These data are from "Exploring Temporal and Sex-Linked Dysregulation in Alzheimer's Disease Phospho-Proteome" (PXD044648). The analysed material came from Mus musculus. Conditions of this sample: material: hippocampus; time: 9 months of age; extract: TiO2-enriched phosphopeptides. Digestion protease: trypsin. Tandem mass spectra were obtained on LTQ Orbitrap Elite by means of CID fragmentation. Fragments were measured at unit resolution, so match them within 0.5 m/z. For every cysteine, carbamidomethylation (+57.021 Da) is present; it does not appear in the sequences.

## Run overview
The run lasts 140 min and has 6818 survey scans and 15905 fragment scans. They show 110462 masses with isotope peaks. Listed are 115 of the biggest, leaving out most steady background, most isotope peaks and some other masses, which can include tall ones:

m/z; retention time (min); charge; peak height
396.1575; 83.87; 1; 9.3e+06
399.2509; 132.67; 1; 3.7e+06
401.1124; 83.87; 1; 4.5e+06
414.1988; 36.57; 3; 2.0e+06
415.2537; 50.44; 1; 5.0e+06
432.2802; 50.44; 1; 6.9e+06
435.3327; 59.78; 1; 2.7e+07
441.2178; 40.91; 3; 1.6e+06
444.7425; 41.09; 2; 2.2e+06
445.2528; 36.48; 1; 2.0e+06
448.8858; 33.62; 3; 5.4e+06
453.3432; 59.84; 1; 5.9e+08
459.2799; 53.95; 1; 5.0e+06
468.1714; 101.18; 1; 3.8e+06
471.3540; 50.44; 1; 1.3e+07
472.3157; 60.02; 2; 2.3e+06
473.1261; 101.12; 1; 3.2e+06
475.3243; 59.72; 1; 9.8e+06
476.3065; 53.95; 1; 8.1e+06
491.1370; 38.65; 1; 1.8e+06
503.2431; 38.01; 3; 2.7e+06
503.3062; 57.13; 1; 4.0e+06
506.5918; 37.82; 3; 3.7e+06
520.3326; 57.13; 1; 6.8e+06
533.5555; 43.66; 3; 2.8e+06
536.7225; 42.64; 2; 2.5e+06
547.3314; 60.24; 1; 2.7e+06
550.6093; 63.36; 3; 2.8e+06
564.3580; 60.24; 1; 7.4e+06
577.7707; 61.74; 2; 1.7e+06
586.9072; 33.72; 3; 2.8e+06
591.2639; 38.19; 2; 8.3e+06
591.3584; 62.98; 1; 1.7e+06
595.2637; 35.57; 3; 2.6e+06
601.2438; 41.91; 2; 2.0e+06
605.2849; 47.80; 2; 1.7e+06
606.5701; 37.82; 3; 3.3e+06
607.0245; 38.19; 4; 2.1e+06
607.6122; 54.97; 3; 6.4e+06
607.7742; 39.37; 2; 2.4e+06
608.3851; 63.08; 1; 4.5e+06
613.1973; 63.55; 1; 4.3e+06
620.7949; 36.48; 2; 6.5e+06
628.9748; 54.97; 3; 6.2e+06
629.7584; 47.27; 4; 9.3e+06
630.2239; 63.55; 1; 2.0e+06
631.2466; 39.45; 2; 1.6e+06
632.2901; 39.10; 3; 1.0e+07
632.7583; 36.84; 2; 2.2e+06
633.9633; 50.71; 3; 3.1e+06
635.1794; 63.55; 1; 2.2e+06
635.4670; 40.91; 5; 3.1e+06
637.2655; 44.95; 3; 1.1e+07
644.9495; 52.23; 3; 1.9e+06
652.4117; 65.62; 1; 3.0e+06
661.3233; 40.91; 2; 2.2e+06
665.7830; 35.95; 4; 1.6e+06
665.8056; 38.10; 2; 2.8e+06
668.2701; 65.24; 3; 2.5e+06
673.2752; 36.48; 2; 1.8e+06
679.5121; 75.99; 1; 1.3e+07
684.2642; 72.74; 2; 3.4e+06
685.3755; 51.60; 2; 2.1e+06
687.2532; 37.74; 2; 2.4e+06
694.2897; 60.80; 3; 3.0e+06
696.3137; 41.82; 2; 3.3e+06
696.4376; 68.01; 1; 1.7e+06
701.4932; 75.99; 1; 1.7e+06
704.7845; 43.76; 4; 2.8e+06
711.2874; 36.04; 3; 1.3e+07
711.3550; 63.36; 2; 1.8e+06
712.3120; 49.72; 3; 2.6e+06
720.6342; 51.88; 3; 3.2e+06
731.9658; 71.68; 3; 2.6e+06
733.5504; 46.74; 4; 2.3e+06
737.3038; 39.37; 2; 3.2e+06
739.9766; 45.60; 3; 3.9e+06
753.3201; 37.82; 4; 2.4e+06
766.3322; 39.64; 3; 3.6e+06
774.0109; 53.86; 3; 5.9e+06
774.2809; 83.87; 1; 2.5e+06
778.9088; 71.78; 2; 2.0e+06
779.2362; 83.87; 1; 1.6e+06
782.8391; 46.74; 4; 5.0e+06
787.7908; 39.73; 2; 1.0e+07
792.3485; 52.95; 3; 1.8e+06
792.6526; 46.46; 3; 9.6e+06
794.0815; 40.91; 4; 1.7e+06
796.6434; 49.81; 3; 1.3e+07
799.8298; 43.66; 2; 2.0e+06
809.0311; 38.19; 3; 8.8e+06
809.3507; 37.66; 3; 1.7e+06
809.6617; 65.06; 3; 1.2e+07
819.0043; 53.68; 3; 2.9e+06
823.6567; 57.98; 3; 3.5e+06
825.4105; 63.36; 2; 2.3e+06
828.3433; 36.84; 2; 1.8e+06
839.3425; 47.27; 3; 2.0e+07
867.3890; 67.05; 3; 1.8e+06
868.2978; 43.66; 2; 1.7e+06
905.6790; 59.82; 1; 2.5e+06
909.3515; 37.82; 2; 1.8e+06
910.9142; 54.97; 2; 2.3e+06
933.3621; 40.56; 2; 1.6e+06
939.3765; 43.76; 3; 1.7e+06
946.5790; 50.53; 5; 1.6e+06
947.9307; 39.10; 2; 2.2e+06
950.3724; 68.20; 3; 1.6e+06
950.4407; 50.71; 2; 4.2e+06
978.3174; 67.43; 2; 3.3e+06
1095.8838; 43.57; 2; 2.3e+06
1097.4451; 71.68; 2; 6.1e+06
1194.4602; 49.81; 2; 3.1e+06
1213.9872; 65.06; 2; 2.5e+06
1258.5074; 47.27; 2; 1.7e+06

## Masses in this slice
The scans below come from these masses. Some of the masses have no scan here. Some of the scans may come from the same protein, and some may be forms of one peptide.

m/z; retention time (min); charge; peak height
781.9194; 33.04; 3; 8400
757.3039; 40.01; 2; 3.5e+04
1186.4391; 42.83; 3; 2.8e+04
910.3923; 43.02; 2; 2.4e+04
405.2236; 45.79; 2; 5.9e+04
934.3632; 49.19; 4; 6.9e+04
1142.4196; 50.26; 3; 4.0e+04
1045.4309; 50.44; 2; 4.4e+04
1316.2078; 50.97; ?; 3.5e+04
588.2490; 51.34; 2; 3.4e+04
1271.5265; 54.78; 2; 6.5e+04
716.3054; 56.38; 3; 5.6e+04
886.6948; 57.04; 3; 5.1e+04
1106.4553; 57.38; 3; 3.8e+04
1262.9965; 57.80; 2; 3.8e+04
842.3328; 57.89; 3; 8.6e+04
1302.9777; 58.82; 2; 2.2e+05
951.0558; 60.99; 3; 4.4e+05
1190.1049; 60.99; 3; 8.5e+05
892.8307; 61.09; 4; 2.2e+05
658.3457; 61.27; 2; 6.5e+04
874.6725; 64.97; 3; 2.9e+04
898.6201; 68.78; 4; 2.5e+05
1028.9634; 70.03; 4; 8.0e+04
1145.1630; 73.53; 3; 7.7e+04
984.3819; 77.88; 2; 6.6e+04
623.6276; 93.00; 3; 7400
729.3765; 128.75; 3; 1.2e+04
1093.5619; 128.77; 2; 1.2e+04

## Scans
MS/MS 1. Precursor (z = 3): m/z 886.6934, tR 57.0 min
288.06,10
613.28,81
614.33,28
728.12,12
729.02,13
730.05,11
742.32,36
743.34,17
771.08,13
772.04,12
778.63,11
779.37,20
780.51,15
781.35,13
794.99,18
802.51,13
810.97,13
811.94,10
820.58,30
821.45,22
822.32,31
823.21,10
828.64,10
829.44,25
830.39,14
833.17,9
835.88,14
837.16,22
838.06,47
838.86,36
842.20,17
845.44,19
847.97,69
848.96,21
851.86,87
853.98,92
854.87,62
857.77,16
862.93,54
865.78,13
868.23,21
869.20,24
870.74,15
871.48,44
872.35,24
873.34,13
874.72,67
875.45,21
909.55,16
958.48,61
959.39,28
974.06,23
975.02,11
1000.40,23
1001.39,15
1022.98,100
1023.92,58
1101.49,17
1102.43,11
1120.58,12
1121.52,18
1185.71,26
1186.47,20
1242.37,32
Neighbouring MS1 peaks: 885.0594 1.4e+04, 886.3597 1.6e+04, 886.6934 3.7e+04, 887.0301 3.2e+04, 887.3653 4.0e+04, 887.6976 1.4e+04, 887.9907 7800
Hits: {"YHHVNS(+79.97)YDEDDTTEEEPVEIR at M+1": "65%", "Y(+79.97)HHVNSYDEDDTTEEEPVEIR at M+1": "20%", "YHHVNSY(+79.97)DEDDTTEEEPVEIR at M+1": "10%"}
Protein: Microtubule-associated serine/threonine-protein kinase 1 (Mast1, Q9R1L5)
Matched peaks for the leading candidate:
* 288.06 = y2
* 613.28 = y5
* 614.33 = y5 M+1
* 728.12 = b11 2+
* 742.32 = y6
* 743.34 = y6 M+1
* 778.63 = b12 2+
* 829.44 = b13 2+
* 853.98 = prec-H3PO4 3+
* 871.48 = y7
* 872.35 = y7 M+1
* 909.55 = b15-H3PO4 2+
* 958.48 = b15 2+
* 974.06 = b16-H3PO4 2+
* 1000.40 = y8
* 1001.39 = y8 M+1
* 1022.98 = b16 2+
* 1101.49 = y9
* 1102.43 = y9 M+1
* 1185.71 = b19 2+
* 1242.37 = b20 2+ or b10-H3PO4

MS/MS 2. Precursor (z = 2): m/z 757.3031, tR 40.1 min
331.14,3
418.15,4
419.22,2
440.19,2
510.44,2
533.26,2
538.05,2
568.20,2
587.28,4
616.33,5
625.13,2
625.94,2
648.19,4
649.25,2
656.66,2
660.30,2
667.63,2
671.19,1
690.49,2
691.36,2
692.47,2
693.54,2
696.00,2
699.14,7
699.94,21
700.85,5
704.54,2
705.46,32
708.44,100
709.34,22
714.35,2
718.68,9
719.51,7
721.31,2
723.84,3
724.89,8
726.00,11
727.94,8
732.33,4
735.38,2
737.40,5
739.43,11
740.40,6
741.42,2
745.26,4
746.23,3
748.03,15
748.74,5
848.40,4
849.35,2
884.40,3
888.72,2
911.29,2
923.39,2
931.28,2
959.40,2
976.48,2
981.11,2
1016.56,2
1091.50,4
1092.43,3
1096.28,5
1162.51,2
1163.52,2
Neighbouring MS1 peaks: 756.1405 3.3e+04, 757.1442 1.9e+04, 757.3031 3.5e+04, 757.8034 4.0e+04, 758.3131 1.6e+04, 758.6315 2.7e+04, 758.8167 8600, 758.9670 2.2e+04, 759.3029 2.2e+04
Hits: {"S(+79.97)PSADQSLDDSPSK": "80%", "SPS(+79.97)ADQSLDDSPSK": "15%"}
Protein: Potassium voltage-gated channel subfamily KQT member 2 (Kcnq2, Q9Z351)
Matched peaks for the leading candidate:
* 331.14 = y3
* 418.15 = y4
* 419.22 = y4 M+1
* 440.19 = b5-H3PO4
* 568.20 = b6-H3PO4
* 708.44 = prec-H3PO4 2+
* 748.03 = prec-H2O 2+
* 848.40 = y8
* 976.48 = y9
* 1091.50 = y10
* 1092.43 = y10 M+1
* 1096.28 = b10

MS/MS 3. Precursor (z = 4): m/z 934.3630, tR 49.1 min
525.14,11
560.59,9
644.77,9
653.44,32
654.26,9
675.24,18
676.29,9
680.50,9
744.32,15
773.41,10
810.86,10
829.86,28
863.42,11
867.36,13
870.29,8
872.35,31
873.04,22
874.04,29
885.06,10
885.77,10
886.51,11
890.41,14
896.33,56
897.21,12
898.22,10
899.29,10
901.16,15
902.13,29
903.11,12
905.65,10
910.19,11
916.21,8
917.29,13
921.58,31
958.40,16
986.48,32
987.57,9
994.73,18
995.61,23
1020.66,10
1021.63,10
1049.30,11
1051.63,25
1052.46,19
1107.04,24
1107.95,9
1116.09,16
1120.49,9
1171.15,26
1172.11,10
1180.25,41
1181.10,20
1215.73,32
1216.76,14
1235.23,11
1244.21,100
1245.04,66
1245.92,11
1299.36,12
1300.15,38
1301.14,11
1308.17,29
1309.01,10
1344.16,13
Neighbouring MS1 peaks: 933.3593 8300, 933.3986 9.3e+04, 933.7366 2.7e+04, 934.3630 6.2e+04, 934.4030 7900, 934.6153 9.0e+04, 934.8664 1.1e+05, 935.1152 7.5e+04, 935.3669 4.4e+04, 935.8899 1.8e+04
Hits: {"CEQEQSTGEAQGAEQLQDAEEEKDDS(+79.97)NEEENK": "90%"}
Protein: Thioredoxin-related transmembrane protein 4 (Tmx4, Q8C0L0)
Matched peaks:
* 653.44 = b12 2+
* 675.24 = b5
* 676.29 = b5 M+1
* 773.41 = y12 2+
* 863.42 = b7
* 872.35 = y22 3+
* 874.04 = b16 2+
* 896.33 = y23 3+
* 910.19 = prec-H3PO4 4+
* 995.61 = b18 2+
* 1049.30 = b9
* 1051.63 = y17 2+
* 1120.49 = b10
* 1180.25 = y19 2+
* 1215.73 = y20 2+
* 1244.21 = y21 2+
* 1308.17 = y22 2+

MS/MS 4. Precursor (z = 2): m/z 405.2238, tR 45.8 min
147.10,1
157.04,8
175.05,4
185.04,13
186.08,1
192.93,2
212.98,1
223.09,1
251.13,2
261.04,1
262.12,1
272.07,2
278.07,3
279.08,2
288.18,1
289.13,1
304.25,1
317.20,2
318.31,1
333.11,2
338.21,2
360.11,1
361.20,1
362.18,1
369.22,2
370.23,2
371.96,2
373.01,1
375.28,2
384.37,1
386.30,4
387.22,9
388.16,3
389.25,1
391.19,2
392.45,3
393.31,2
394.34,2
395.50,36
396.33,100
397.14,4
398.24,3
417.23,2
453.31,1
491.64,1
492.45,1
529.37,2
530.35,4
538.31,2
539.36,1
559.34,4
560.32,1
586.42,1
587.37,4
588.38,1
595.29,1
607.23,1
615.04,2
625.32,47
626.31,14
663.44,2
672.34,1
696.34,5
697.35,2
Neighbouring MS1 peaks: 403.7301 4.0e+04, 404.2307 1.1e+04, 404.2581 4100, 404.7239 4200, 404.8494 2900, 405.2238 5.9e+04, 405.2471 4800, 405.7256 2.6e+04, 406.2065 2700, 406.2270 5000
Hits: {"LASYLDK": "90%"}
Protein: Keratin, type I cytoskeletal 9 (KRT9, P35527, Homo sapiens) (or a close relative), a common contaminant
Matched peaks:
* 157.04 = a2
* 185.04 = b2
* 375.28 = y3
* 396.33 = prec-H2O 2+
* 530.35 = b5-H2O
* 625.32 = y5
* 626.31 = y5 M+1
* 696.34 = y6
* 697.35 = y6 M+1

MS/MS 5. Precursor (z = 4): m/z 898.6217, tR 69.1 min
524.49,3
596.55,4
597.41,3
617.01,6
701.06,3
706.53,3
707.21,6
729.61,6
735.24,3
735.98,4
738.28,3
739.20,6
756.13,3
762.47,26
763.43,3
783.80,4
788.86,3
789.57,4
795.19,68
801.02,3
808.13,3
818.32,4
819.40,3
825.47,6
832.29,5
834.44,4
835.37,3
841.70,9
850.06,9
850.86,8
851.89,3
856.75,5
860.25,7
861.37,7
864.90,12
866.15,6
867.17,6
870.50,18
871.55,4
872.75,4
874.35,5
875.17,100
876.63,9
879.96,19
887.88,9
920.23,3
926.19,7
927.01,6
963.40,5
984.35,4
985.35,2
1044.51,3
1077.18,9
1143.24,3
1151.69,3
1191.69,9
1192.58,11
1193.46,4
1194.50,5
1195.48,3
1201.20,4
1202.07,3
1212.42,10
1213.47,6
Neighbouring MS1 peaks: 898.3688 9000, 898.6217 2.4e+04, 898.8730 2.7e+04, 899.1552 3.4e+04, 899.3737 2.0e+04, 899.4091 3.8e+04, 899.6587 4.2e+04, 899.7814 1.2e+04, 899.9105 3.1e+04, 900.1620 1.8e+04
Hits: unidentified

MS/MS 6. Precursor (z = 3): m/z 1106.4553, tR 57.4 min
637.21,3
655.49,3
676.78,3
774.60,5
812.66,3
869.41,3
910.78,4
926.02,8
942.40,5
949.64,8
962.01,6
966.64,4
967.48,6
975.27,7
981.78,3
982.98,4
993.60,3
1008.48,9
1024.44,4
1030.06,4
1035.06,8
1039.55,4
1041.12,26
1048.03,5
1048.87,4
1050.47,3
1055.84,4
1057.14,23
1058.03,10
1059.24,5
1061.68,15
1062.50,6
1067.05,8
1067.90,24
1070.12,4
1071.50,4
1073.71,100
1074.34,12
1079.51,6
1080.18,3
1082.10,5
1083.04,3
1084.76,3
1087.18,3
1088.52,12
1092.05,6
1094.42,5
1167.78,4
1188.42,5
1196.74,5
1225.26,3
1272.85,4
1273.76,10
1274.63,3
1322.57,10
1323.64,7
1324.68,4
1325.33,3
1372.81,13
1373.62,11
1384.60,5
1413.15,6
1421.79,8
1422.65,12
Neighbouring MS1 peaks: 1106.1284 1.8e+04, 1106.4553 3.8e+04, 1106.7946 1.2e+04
Hits: {"GDGGSTPTPGDSLQN(+0.98)PDTASEALS(+79.97)EPES(+79.97)QRR": "55%", "GDGGSTPTPGDSLQNPDTASEALS(+79.97)EPES(+79.97)Q(+0.98)RR": "30%"}
Protein: Mitoguardin 2 (Miga2, Q8BK03)
Matched peaks for the leading candidate:
* 869.41 = y15-H3PO4 2+
* 942.40 = b11
* 1039.55 = y18-H3PO4 2+
* 1050.47 = y8-H3PO4
* 1073.71 = prec-H3PO4 3+
* 1088.52 = y18 2+

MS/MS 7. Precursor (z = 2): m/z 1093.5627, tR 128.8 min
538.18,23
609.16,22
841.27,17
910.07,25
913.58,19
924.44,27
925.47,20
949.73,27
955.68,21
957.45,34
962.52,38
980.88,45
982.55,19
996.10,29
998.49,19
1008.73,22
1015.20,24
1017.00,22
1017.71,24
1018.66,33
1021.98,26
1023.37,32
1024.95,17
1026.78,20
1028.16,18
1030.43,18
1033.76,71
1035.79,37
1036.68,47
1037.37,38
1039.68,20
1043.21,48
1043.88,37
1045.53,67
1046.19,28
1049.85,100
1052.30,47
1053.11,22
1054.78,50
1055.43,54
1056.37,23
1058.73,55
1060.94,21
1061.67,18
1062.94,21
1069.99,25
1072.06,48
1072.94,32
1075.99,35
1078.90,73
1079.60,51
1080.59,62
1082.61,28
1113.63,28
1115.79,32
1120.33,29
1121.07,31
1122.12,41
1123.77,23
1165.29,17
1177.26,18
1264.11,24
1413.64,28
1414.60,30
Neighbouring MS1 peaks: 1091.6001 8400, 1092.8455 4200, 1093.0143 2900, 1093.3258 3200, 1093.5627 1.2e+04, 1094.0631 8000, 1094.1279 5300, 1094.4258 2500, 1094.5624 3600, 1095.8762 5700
Hits: {"LCSELGLGGEFVTTIAYSIR": "90%"}
Protein: SWI/SNF-related matrix-associated actin-dependent regulator of chromatin subfamily B member 1 (Smarcb1, Q9Z0H3)
Matched peaks:
* 538.18 = y4
* 609.16 = y5
* 913.58 = y17 2+
* 924.44 = y8
* 925.47 = y8 M+1
* 998.49 = b10-H2O
* 1023.37 = y9
* 1037.37 = y19 2+
* 1413.64 = y13
* 1414.60 = y13 M+1

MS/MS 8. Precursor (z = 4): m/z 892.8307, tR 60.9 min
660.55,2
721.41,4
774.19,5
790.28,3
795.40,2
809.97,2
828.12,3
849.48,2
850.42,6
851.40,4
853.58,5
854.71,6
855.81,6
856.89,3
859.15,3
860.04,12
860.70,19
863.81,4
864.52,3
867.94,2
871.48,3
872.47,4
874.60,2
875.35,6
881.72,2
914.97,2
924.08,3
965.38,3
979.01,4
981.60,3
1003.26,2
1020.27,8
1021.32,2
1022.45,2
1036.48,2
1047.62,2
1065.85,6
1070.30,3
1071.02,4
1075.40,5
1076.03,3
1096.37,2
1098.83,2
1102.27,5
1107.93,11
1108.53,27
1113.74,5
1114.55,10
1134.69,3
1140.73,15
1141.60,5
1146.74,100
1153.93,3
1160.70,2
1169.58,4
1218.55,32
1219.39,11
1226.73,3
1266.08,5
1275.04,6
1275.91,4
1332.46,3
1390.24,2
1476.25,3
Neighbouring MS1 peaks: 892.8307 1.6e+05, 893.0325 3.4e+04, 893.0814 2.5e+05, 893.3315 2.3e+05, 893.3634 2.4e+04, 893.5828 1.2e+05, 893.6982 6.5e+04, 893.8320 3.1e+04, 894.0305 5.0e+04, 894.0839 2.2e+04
Hits: {"DLGHPVEEEDES(+79.97)GDQEDDDDEIDDGDKDQDI": "99%"}
Protein: General vesicular transport factor p115 (Uso1, Q9Z1Z0)
Matched peaks:
* 790.28 = y7
* 1020.27 = y9
* 1021.32 = y9 M+1
* 1047.62 = b19-H3PO4 2+
* 1114.55 = y29 3+
* 1140.73 = b30-H2O 3+ or b30-NH3 3+
* 1146.74 = b30 3+
* 1153.93 = b20 2+
* 1169.58 = b21-H3PO4 2+
* 1218.55 = b21 2+

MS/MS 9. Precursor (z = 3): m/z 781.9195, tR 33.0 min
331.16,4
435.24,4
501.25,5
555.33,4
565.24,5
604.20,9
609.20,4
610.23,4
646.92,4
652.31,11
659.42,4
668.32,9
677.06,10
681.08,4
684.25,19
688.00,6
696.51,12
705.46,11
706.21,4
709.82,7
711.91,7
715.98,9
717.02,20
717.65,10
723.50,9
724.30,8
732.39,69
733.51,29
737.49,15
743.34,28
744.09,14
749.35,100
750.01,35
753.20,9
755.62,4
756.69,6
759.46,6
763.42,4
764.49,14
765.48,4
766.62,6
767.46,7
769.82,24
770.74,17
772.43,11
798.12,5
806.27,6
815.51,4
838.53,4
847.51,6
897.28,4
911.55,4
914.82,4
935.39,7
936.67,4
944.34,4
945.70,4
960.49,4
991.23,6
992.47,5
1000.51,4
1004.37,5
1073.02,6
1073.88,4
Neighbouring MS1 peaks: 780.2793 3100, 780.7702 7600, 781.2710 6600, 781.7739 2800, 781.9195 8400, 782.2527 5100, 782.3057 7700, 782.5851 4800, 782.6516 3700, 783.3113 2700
Hits: {"AEGHS(+79.97)DEESDS(+79.97)EGSDSESSSR": "50%", "AEGHS(+79.97)DEESDSEGS(+79.97)DSESSSR": "20%", "AEGHS(+79.97)DEES(+79.97)DSEGSDSESSSR": "15%"}
Protein: Serine/threonine-protein kinase 26 (Stk26, Q99JT2)
Matched peaks for the leading candidate:
* 331.16 = y3-H2O
* 555.33 = y11-H3PO4 2+
* 565.24 = y5
* 652.31 = y6
* 668.32 = b12-H3PO4 2+
* 677.06 = b6
* 705.46 = y13 2+
* 717.02 = b12 2+
* 749.35 = prec-H3PO4 3+
* 767.46 = y7
* 769.82 = y14 2+
* 806.27 = b7
* 935.39 = b8
* 1004.37 = b9-H2O

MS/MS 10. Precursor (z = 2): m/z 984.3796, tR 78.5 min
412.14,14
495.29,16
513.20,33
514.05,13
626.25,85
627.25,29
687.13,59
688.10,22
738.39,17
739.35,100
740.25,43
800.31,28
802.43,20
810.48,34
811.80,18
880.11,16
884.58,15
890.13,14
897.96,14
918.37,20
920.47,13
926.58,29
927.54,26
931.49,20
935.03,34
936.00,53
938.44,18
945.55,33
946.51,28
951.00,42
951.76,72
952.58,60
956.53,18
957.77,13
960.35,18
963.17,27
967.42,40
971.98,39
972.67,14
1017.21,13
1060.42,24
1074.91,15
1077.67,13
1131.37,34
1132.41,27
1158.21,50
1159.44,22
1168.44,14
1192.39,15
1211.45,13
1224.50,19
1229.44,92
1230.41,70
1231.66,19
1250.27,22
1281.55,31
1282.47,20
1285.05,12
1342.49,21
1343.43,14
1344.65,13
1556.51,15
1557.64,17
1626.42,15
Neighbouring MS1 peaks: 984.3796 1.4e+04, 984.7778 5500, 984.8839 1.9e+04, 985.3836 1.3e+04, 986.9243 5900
Hits: {"(-17.03)-QNSEALIANDELDCS(+79.97)PE": "99%"}
Protein: Solute carrier family 7 member 14 (Slc7a14, Q8BXR1)
Matched peaks:
* 412.14 = y3
* 495.29 = b5-H2O
* 513.20 = b5
* 514.05 = b5 M+1
* 626.25 = b6
* 627.25 = b6 M+1
* 687.13 = y5
* 688.10 = y5 M+1
* 739.35 = b7
* 740.25 = b7 M+1
* 800.31 = y6
* 810.48 = b8
* 935.03 = prec-H3PO4 2+
* 1060.42 = y9-H3PO4
* 1131.37 = y10-H3PO4
* 1132.41 = y10-H3PO4 M+1
* 1158.21 = y9
* 1168.44 = b11
* 1229.44 = y10
* 1230.41 = y10 M+1
* 1281.55 = b12
* 1282.47 = b12 M+1
* 1342.49 = y11
* 1343.43 = y11 M+1
* 1556.51 = b14
* 1557.64 = y14-H3PO4

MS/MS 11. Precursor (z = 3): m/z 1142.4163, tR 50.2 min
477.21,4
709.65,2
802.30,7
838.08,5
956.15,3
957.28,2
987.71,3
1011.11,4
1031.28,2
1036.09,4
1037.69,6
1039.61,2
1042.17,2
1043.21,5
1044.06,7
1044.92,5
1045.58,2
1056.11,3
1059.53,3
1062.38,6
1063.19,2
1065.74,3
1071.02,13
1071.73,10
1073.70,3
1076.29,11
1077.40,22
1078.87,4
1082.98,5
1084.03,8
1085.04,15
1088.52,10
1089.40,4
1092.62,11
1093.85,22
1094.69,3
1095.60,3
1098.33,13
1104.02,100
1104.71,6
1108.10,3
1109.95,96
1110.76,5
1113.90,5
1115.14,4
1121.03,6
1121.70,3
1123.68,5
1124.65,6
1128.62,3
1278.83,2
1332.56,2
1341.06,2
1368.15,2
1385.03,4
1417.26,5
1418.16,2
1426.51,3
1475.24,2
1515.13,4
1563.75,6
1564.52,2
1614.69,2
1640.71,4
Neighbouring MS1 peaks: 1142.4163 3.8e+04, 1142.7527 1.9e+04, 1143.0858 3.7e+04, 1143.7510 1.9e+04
Hits: {"TPTPLM(+15.99)ANDS(+79.97)TETS(+79.97)EAGEEEEDHEGDSENK": "25%", "TPTPLM(+15.99)ANDS(+79.97)TET(+79.97)SEAGEEEEDHEGDSENK": "15%", "TPTPLM(+15.99)ANDSTET(+79.97)S(+79.97)EAGEEEEDHEGDSENK": "10%", "TPTPLM(+15.99)ANDST(+79.97)ETS(+79.97)EAGEEEEDHEGDSENK": "5%"}
Protein: Synaptic vesicle membrane protein VAT-1 homolog-like (Vat1l, Q80TB8), if the peptide is right
Matched peaks for the leading candidate:
* 477.21 = y4
* 838.08 = y15 2+
* 1076.29 = y29-H3PO4 3+ or y28 3+
* 1085.04 = b20-H3PO4 2+
* 1109.95 = prec-H3PO4 3+
* 1385.03 = y24 2+
* 1475.24 = b26 2+
* 1563.75 = y27 2+

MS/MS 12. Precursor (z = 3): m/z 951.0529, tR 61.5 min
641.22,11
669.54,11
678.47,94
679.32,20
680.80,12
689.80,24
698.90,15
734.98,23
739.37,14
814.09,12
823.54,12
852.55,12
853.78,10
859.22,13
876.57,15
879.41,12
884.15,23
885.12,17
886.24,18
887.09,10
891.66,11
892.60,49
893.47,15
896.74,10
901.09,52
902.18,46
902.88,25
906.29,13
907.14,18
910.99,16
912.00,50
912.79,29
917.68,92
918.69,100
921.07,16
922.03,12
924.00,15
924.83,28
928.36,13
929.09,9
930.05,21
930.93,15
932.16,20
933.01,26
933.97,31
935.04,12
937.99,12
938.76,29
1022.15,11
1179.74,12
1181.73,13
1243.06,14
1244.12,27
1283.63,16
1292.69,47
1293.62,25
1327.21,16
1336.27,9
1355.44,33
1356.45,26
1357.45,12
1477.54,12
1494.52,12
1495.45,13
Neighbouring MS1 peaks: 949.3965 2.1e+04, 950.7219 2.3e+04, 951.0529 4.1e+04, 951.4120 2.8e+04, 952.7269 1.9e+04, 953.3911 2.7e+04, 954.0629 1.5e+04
Hits: not identified

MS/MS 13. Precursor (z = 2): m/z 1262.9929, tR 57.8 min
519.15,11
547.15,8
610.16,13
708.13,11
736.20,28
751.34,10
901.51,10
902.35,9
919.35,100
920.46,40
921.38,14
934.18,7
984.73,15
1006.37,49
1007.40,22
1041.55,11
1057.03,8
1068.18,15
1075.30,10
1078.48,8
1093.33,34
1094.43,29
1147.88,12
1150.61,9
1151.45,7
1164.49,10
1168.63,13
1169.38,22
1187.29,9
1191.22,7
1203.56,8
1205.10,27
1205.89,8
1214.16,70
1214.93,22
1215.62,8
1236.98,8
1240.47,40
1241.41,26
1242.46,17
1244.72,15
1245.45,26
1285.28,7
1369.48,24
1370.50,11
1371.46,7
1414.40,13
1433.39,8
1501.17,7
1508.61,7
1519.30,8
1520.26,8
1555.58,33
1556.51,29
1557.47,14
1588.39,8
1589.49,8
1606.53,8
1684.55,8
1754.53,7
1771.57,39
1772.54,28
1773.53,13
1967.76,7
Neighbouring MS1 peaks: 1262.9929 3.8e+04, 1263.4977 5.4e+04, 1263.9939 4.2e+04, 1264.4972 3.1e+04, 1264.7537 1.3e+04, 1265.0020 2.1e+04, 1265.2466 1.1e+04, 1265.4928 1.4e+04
Hits: {"ETCS(+79.97)PVSEGEEFSSPATNTCGAK": "95%"}
Protein: Solute carrier family 7 member 14 (Slc7a14, Q8BXR1)
Matched peaks:
* 519.15 = y5-NH3
* 547.15 = y11 2+
* 736.20 = b6-H2O
* 751.34 = y7
* 919.35 = y9
* 920.46 = y9 M+1
* 1006.37 = y10
* 1007.40 = y10 M+1
* 1068.18 = y20 2+
* 1093.33 = y11
* 1094.43 = y11 M+1
* 1147.88 = y21 2+
* 1187.29 = b11-H3PO4
* 1214.16 = prec-H3PO4 2+
* 1240.47 = y12
* 1241.41 = y12 M+1
* 1285.28 = b11
* 1369.48 = y13
* 1370.50 = y13 M+1
* 1414.40 = b12-H2O
* 1508.61 = b14-H3PO4
* 1519.30 = b13
* 1520.26 = b13 M+1
* 1555.58 = y15
* 1556.51 = y15 M+1
* 1588.39 = b14-H2O
* 1606.53 = b14
* 1684.55 = y16
* 1754.53 = y17-NH3
* 1771.57 = y17
* 1772.54 = y17 M+1
* 1967.76 = y19

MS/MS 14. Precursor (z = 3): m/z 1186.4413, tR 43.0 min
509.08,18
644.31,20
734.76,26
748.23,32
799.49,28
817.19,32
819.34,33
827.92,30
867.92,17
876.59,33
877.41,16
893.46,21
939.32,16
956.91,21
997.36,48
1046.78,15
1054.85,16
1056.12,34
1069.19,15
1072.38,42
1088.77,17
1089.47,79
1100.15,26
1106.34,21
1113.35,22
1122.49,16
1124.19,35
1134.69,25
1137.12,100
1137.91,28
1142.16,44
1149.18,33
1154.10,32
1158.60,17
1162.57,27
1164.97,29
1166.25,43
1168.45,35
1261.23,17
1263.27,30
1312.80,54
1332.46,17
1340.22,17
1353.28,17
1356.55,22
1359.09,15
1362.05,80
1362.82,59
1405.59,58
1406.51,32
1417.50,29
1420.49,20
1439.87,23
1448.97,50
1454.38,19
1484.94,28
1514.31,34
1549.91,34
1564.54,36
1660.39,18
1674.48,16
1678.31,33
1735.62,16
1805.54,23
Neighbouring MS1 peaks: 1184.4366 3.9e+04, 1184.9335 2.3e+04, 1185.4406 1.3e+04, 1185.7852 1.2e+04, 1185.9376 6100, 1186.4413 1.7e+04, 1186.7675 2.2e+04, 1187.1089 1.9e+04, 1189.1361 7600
Hits: {"EGGGDSSASSPTEEEQEQGEM(+15.99)SACS(+79.97)DEGTAQEGK": "55%", "EGGGDSSASSPTEEEQEQGEM(+15.99)SACSDEGT(+79.97)AQEGK": "30%"}
Protein: MARCKS-related protein (Marcksl1, P28667)
Matched peaks for the leading candidate:
* 734.76 = y14-H3PO4 2+
* 748.23 = b9
* 799.49 = y15-H3PO4 2+
* 819.34 = y8
* 827.92 = y16-H3PO4 2+
* 1113.35 = b22 2+
* 1149.18 = b23 2+
* 1154.10 = prec-H3PO4 3+
* 1162.57 = b13
* 1261.23 = y11
* 1263.27 = y22 2+ or b25-H3PO4 2+
* 1312.80 = b25 2+
* 1332.46 = y12
* 1356.55 = y25-H3PO4 2+
* 1362.05 = y24 2+
* 1405.59 = y25 2+
* 1420.49 = b15
* 1448.97 = y26 2+
* 1484.94 = y27 2+
* 1564.54 = b31-H3PO4 2+
* 1735.62 = y16-NH3
* 1805.54 = b18

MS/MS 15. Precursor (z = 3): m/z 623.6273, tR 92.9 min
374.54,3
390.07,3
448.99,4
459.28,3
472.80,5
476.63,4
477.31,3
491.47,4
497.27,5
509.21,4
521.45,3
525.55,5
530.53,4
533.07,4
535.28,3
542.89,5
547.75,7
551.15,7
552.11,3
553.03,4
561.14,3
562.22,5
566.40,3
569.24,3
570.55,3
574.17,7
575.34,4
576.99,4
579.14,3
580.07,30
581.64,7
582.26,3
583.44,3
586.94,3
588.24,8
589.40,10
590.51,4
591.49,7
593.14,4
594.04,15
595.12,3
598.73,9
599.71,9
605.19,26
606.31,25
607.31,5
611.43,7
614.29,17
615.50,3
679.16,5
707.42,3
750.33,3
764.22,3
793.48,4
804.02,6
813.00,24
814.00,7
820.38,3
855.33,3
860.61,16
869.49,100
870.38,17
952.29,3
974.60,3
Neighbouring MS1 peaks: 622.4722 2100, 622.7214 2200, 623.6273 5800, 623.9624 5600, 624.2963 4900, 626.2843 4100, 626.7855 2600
Hits: {"RESPES(+79.97)EGPIYEGLIL": "55%", "RES(+79.97)PESEGPIYEGLIL": "45%"}
Protein: Vacuolar protein sorting-associated protein 35 (Vps35, Q9EQH3)
Matched peaks for the leading candidate:
* 614.29 = b11-H3PO4 2+
* 813.00 = b14 2+
* 860.61 = b15-H2O 2+
* 869.49 = b15 2+
* 952.29 = b8
* 974.60 = y9

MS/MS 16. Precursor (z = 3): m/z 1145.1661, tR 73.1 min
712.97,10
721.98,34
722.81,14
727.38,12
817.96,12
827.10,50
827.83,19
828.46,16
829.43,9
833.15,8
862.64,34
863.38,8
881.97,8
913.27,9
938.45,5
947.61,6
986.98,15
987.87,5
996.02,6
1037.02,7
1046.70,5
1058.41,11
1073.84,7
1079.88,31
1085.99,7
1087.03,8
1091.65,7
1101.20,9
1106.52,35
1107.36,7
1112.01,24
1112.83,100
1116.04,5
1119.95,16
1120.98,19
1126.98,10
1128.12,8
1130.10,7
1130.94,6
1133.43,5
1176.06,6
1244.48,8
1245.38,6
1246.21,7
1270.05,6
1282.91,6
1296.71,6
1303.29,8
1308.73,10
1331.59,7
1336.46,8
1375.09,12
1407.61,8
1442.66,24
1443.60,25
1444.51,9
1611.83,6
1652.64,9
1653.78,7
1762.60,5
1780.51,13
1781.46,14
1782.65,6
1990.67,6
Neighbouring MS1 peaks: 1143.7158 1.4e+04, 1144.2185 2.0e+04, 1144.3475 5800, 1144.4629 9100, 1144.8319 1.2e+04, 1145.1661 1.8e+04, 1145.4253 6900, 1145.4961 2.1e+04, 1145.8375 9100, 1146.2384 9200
Hits: {"LDGETAS(+79.97)DSES(+79.97)RAETAPLPTSVDDTPEVLNR at M+1": "25%", "LDGETAS(+79.97)DS(+79.97)ESRAETAPLPTSVDDTPEVLNR at M+1": "15%", "LDGET(+79.97)ASDSES(+79.97)RAETAPLPTSVDDTPEVLNR at M+1": "15%", "LDGET(+79.97)ASDS(+79.97)ESRAETAPLPTSVDDTPEVLNR at M+1": "10%"}
Protein: Phosphatidate cytidylyltransferase 2 (Cds2, Q99L43), if the peptide is right
Matched peaks for the leading candidate:
* 721.98 = y13 2+
* 727.38 = y6
* 817.96 = y15-H2O 2+
* 827.10 = y15 2+
* 828.46 = y7
* 829.43 = y7 M+1
* 862.64 = y16 2+
* 881.97 = b16-H2O 2+
* 913.27 = y17 2+
* 986.98 = b18-H2O 2+
* 1058.41 = y9
* 1085.99 = b20-H2O 2+
* 1244.48 = y11
* 1375.09 = y25-H3PO4 2+
* 1442.66 = y13
* 1443.60 = y13 M+1
* 1762.60 = b16-H2O
* 1780.51 = b16
* 1781.46 = b16 M+1
* 1990.67 = b18

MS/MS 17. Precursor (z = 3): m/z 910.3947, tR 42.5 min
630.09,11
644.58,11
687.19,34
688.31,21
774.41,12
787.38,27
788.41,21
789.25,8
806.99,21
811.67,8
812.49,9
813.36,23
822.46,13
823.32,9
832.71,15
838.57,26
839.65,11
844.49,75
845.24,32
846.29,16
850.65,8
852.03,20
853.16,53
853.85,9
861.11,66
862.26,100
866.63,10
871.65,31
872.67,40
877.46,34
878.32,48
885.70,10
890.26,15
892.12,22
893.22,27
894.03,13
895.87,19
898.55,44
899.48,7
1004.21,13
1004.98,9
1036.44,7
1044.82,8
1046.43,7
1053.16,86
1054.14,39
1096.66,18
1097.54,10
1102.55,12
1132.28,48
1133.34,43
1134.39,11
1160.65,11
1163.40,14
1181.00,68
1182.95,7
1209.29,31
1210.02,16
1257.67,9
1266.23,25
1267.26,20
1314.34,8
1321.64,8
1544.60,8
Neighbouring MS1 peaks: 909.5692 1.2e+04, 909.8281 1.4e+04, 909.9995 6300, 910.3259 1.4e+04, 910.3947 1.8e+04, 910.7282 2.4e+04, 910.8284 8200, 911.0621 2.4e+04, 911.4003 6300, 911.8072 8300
Hits: {"VVNGPASPSESTSEEPGSQPEHS(+79.97)PSR": "65%", "VVNGPASPSESTSEEPGSQPEHSPS(+79.97)R": "15%", "VVNGPASPSESTSEEPGS(+79.97)QPEHSPSR": "5%"}
Protein: Kinase non-catalytic C-lobe domain-containing protein 1 (Kndc1, Q0KK55)
Matched peaks for the leading candidate:
* 813.36 = b17 2+
* 853.16 = y15 2+
* 1004.21 = y19-H3PO4 2+ or y18 2+
* 1053.16 = y19 2+
* 1096.66 = y20 2+
* 1102.55 = b22 2+
* 1132.28 = y21 2+
* 1209.29 = y23 2+
* 1266.23 = y24 2+

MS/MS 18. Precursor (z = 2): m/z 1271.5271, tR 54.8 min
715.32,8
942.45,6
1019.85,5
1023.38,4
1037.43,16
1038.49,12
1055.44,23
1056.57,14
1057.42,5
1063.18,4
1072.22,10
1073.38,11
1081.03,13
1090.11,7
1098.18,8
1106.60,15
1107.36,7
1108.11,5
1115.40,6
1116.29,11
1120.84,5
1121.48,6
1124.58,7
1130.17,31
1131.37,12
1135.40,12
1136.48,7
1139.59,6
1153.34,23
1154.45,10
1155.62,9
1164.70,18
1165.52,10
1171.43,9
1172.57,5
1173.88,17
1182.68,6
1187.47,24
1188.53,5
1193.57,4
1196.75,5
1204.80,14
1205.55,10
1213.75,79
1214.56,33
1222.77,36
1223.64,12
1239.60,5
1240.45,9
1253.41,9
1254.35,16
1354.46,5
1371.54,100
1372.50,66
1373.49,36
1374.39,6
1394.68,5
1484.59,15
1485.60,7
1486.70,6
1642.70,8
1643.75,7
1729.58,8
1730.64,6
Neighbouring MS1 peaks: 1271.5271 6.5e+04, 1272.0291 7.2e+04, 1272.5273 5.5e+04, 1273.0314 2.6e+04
Hits: {"TLSQSS(+79.97)ESGTLPSGPPGHTM(+15.99)EVSC": "35%", "TLSQS(+79.97)SESGTLPSGPPGHTM(+15.99)EVSC": "30%", "TLSQSSES(+79.97)GTLPSGPPGHTM(+15.99)EVSC": "10%", "TLS(+79.97)QSSESGTLPSGPPGHTM(+15.99)EVSC": "10%"}
Protein: Protein NDRG2 (Ndrg2, Q9QYG0)
Matched peaks for the leading candidate:
* 715.32 = b7-H3PO4
* 1072.22 = y21-H3PO4 2+
* 1073.38 = b11-H3PO4
* 1115.40 = y22-H3PO4 2+
* 1120.84 = y21 2+
* 1130.17 = y10
* 1131.37 = y10 M+1
* 1153.34 = b11-H2O
* 1164.70 = y22 2+
* 1171.43 = b11
* 1172.57 = b11 M+1
* 1187.47 = y11
* 1188.53 = y11 M+1
* 1222.77 = prec-H3PO4 2+
* 1371.54 = y13
* 1372.50 = y13 M+1
* 1394.68 = b14-H2O
* 1484.59 = y14
* 1485.60 = y14 M+1
* 1642.70 = y16
* 1643.75 = y16 M+1
* 1729.58 = y17
* 1730.64 = y17 M+1

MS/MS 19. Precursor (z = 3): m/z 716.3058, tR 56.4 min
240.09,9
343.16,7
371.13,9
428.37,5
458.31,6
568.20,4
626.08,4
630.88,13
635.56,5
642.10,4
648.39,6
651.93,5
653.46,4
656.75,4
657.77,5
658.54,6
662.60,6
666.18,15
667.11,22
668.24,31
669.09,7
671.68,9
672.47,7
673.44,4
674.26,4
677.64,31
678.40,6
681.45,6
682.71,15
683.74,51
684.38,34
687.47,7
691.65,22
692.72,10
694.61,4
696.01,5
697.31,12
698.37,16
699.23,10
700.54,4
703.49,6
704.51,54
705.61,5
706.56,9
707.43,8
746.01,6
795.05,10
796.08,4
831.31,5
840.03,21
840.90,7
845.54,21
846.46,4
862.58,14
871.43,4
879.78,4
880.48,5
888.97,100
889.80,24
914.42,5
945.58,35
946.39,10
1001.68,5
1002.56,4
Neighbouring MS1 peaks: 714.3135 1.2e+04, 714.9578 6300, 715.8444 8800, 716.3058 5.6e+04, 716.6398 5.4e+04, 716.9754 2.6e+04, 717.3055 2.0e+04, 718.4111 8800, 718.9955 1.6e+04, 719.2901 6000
Hits: {"GSLIST(+79.97)DSGNS(+79.97)LPDRNPEK": "70%", "GSLISTDS(+79.97)GNS(+79.97)LPDRNPEK": "20%"}
Protein: Dedicator of cytokinesis protein 9 (Dock9, Q8BIK4)
Matched peaks for the leading candidate:
* 240.09 = b3-H2O
* 371.13 = b4
* 458.31 = b5
* 630.88 = y16 3+
* 648.39 = y12-H3PO4 2+
* 668.24 = y17 3+
* 683.74 = prec-H3PO4 3+
* 697.31 = y12 2+
* 840.03 = y15-H3PO4 2+
* 845.54 = y14 2+
* 888.97 = y15 2+
* 914.42 = b10-H3PO4
* 945.58 = y16 2+

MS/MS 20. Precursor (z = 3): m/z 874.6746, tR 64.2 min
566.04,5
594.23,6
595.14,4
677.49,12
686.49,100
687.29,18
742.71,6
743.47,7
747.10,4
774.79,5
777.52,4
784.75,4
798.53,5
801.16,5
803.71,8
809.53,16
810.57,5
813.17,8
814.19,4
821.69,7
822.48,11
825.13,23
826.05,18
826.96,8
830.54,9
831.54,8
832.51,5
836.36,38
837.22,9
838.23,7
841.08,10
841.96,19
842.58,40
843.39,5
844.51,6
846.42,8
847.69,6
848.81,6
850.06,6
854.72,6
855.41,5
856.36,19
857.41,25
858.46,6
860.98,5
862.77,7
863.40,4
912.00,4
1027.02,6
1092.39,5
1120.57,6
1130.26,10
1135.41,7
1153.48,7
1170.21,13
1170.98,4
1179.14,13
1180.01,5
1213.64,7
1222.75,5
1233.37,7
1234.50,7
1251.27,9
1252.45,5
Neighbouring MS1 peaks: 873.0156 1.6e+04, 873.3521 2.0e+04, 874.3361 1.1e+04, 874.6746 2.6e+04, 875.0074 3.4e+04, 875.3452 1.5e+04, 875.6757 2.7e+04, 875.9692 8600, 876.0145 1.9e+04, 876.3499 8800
Hits: {"TLSQS(+79.97)SES(+79.97)GTLPSGPPGHTM(+15.99)EVSC": "30%", "TLSQSS(+79.97)ES(+79.97)GTLPSGPPGHTM(+15.99)EVSC": "15%", "TLS(+79.97)QSSES(+79.97)GTLPSGPPGHTM(+15.99)EVSC": "15%", "T(+79.97)LSQSSES(+79.97)GTLPSGPPGHTM(+15.99)EVSC": "5%"}
Protein: Protein NDRG2 (Ndrg2, Q9QYG0), if the peptide is right
Matched peaks for the leading candidate:
* 686.49 = y13 2+
* 742.71 = y14 2+
* 813.17 = b7
* 814.19 = b7 M+1
* 821.69 = y16 2+
* 841.96 = prec-H3PO4 3+
* 856.36 = y17-H3PO4 2+
* 1130.26 = y10
* 1153.48 = b11-H3PO4
* 1179.14 = b22 2+
* 1251.27 = b11
* 1252.45 = b11 M+1

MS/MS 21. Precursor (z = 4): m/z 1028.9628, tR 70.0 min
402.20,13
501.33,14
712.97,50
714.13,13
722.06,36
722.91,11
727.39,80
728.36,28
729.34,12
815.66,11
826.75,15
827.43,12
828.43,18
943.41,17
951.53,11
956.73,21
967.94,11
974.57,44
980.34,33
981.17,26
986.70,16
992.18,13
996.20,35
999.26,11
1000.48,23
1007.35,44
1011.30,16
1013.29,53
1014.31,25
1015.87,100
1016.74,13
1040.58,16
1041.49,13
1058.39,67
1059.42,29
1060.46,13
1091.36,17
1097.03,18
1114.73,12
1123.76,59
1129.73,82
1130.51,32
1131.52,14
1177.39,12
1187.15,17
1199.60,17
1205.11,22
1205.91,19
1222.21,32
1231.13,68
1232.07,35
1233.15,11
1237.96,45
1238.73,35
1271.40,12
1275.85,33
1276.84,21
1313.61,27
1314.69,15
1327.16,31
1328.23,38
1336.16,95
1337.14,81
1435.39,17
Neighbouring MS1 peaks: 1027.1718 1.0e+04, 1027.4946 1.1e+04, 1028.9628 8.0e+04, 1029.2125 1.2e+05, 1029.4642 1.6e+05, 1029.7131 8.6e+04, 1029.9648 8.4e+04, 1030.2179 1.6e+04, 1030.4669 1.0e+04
Hits: {"ESES(+79.97)EAKLDGETASDSESRAETAPLPTSVDDTPEVLNR": "35%", "ES(+79.97)ESEAKLDGETASDSESRAETAPLPTSVDDTPEVLNR": "30%", "ESESEAKLDGETAS(+79.97)DSESRAETAPLPTSVDDTPEVLNR": "15%", "ESESEAKLDGETASDS(+79.97)ESRAETAPLPTSVDDTPEVLNR": "10%"}
Protein: Phosphatidate cytidylyltransferase 2 (Cds2, Q99L43)
Matched peaks for the leading candidate:
* 402.20 = y3
* 501.33 = y4
* 712.97 = b6
* 714.13 = b6 M+1
* 727.39 = y6
* 728.36 = y6 M+1
* 828.43 = y7
* 943.41 = y8
* 1013.29 = y19 2+
* 1058.39 = y9
* 1059.42 = y9 M+1
* 1129.73 = b32 3+
* 1205.11 = b34 3+ or b35-H3PO4 3+
* 1231.13 = b23 2+
* 1237.96 = b35 3+
* 1275.85 = b36 3+
* 1313.61 = b37 3+
* 1327.16 = b25-H2O 2+
* 1336.16 = b25 2+
* 1435.39 = b27 2+

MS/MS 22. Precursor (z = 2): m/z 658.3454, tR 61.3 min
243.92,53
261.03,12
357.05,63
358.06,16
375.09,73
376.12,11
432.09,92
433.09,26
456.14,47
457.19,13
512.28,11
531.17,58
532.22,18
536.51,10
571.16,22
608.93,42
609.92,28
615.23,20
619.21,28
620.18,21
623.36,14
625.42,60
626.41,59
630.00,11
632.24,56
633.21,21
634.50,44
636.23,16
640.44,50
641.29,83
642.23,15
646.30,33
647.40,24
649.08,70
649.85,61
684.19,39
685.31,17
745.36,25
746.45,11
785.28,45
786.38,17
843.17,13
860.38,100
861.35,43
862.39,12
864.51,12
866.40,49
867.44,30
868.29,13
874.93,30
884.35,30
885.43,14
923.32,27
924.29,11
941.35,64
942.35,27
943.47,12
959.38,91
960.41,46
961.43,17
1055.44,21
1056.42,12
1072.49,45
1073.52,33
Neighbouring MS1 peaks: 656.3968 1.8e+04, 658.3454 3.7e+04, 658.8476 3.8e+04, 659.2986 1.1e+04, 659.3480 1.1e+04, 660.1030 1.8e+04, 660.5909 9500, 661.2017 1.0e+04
Hits: {"DQIVDLTVGNNK": "99%"}
Protein: Keratin, type I cytoskeletal 9 (KRT9, P35527, Homo sapiens) (or a close relative), a common contaminant
Matched peaks:
* 243.92 = b2
* 261.03 = y2
* 357.05 = b3
* 375.09 = y3
* 376.12 = y3 M+1
* 432.09 = y4
* 433.09 = y4 M+1
* 456.14 = b4
* 457.19 = b4 M+1
* 531.17 = y5
* 532.22 = y5 M+1
* 571.16 = b5
* 615.23 = y6-NH3
* 632.24 = y6
* 633.21 = y6 M+1
* 649.08 = prec-H2O 2+
* 684.19 = b6
* 685.31 = b6 M+1
* 745.36 = y7
* 746.45 = y7 M+1
* 785.28 = b7
* 786.38 = b7 M+1
* 860.38 = y8
* 861.35 = y8 M+1
* 884.35 = b8
* 885.43 = b8 M+1
* 923.32 = b9-H2O
* 924.29 = b9-H2O M+1
* 941.35 = b9
* 959.38 = y9
* 960.41 = y9 M+1
* 1055.44 = b10
* 1056.42 = b10 M+1
* 1072.49 = y10
* 1073.52 = y10 M+1

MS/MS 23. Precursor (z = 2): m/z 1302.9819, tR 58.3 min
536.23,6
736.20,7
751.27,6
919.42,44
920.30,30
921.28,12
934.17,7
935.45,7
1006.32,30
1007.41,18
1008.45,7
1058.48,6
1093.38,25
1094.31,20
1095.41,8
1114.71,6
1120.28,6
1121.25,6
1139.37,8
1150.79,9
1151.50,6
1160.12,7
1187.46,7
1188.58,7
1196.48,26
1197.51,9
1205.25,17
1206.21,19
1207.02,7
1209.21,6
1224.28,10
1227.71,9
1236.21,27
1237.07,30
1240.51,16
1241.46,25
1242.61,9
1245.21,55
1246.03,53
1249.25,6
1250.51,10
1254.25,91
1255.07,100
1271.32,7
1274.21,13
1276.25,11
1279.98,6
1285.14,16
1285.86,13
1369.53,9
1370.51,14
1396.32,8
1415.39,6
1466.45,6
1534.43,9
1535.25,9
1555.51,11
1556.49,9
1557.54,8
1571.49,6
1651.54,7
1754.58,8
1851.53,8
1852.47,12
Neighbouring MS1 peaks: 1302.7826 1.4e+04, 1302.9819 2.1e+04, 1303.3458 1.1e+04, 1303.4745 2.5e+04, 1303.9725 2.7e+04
Compared with scan 13, the neutral mass is about 79.98 Da heavier. The peaks in common include that scan's y7, y9, y10, y11, y12, y13 and y15. Shifted by that mass: that scan's y17 to 1851.53.
Hits: {"ETCS(+79.97)PVS(+79.97)EGEEFSSPATNTCGAK": "80%", "ET(+79.97)CS(+79.97)PVSEGEEFSSPATNTCGAK": "10%", "ET(+79.97)CSPVS(+79.97)EGEEFSSPATNTCGAK": "5%"}
Protein: Solute carrier family 7 member 14 (Slc7a14, Q8BXR1)
Matched peaks for the leading candidate:
* 536.23 = y5
* 736.20 = b6-H2O
* 751.27 = y7
* 919.42 = y9
* 920.30 = y9 M+1
* 1006.32 = y10
* 1007.41 = y10 M+1
* 1093.38 = y11
* 1094.31 = y11 M+1
* 1236.21 = b10
* 1240.51 = y12
* 1254.25 = prec-H3PO4 2+
* 1369.53 = y13
* 1555.51 = y15
* 1556.49 = y15 M+1
* 1571.49 = a13
* 1851.53 = y17

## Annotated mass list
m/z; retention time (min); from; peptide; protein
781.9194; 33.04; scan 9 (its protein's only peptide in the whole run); AEGHS(+79.97)DEESDS(+79.97)EGSDSESSSR (site uncertain); Stk26 (rests on one peptide)
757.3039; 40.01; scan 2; S(+79.97)PSADQSLDDSPSK (site uncertain); Kcnq2
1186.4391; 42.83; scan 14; EGGGDSSASSPTEEEQEQGEM(+15.99)SACS(+79.97)DEGTAQEGK (site uncertain); Marcksl1
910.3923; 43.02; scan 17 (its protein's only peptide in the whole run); VVNGPASPSESTSEEPGSQPEHS(+79.97)PSR (site uncertain); Kndc1 (rests on one peptide)
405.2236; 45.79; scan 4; LASYLDK; KRT9 of Homo sapiens (or a close relative), a contaminant
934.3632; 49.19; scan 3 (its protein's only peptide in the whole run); CEQEQSTGEAQGAEQLQDAEEEKDDS(+79.97)NEEENK; Tmx4 (rests on one peptide)
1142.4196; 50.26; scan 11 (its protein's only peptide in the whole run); TPTPLM(+15.99)ANDS(+79.97)TETS(+79.97)EAGEEEEDHEGDSENK (only a guess); Vat1l, if the peptide is right (rests on one peptide)
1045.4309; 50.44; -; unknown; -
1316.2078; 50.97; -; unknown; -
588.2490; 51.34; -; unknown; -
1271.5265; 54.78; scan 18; TLSQSS(+79.97)ESGTLPSGPPGHTM(+15.99)EVSC (site uncertain); Ndrg2
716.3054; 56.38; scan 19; GSLIST(+79.97)DSGNS(+79.97)LPDRNPEK (site uncertain); Dock9
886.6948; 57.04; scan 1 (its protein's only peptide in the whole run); YHHVNS(+79.97)YDEDDTTEEEPVEIR at M+1 (site uncertain); Mast1 (rests on one peptide)
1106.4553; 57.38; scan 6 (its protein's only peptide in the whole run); GDGGSTPTPGDSLQN(+0.98)PDTASEALS(+79.97)EPES(+79.97)QRR (uncertain); Miga2 (rests on one peptide)
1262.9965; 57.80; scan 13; ETCS(+79.97)PVSEGEEFSSPATNTCGAK; Slc7a14
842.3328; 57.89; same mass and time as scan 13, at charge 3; ETCS(+79.97)PVSEGEEFSSPATNTCGAK; Slc7a14
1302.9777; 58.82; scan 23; ETCS(+79.97)PVS(+79.97)EGEEFSSPATNTCGAK (site uncertain); Slc7a14
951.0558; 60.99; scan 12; unknown; -
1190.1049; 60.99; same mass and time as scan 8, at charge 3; DLGHPVEEEDES(+79.97)GDQEDDDDEIDDGDKDQDI; Uso1
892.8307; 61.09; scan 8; DLGHPVEEEDES(+79.97)GDQEDDDDEIDDGDKDQDI; Uso1
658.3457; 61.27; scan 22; DQIVDLTVGNNK; KRT9 of Homo sapiens (or a close relative), a contaminant
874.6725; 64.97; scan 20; TLSQS(+79.97)SES(+79.97)GTLPSGPPGHTM(+15.99)EVSC (only a guess); Ndrg2, if the peptide is right
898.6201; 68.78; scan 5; unknown; -
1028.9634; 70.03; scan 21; ESES(+79.97)EAKLDGETASDSESRAETAPLPTSVDDTPEVLNR (site uncertain); Cds2
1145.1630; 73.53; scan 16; LDGETAS(+79.97)DSES(+79.97)RAETAPLPTSVDDTPEVLNR at M+1 (only a guess); Cds2, if the peptide is right
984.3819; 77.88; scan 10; (-17.03)-QNSEALIANDELDCS(+79.97)PE; Slc7a14
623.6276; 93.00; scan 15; RESPES(+79.97)EGPIYEGLIL (site uncertain); Vps35
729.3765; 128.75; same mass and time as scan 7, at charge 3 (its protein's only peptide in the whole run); LCSELGLGGEFVTTIAYSIR; Smarcb1 (rests on one peptide)
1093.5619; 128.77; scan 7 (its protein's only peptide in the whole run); LCSELGLGGEFVTTIAYSIR; Smarcb1 (rests on one peptide)

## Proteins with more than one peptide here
- Scans 4 and 22: 2 peptides of Keratin, type I cytoskeletal 9 (KRT9, P35527, Homo sapiens), a common contaminant. These scans cover residues 164-170 and 213-224 of its 623 residues. 1 of the peptides could also come from a close relative.
- Scans 10, 13 and 23: 2 peptides of Solute carrier family 7 member 14 (Slc7a14, Q8BXR1). These scans cover residues 462-484 and 755-771 of its 771 residues.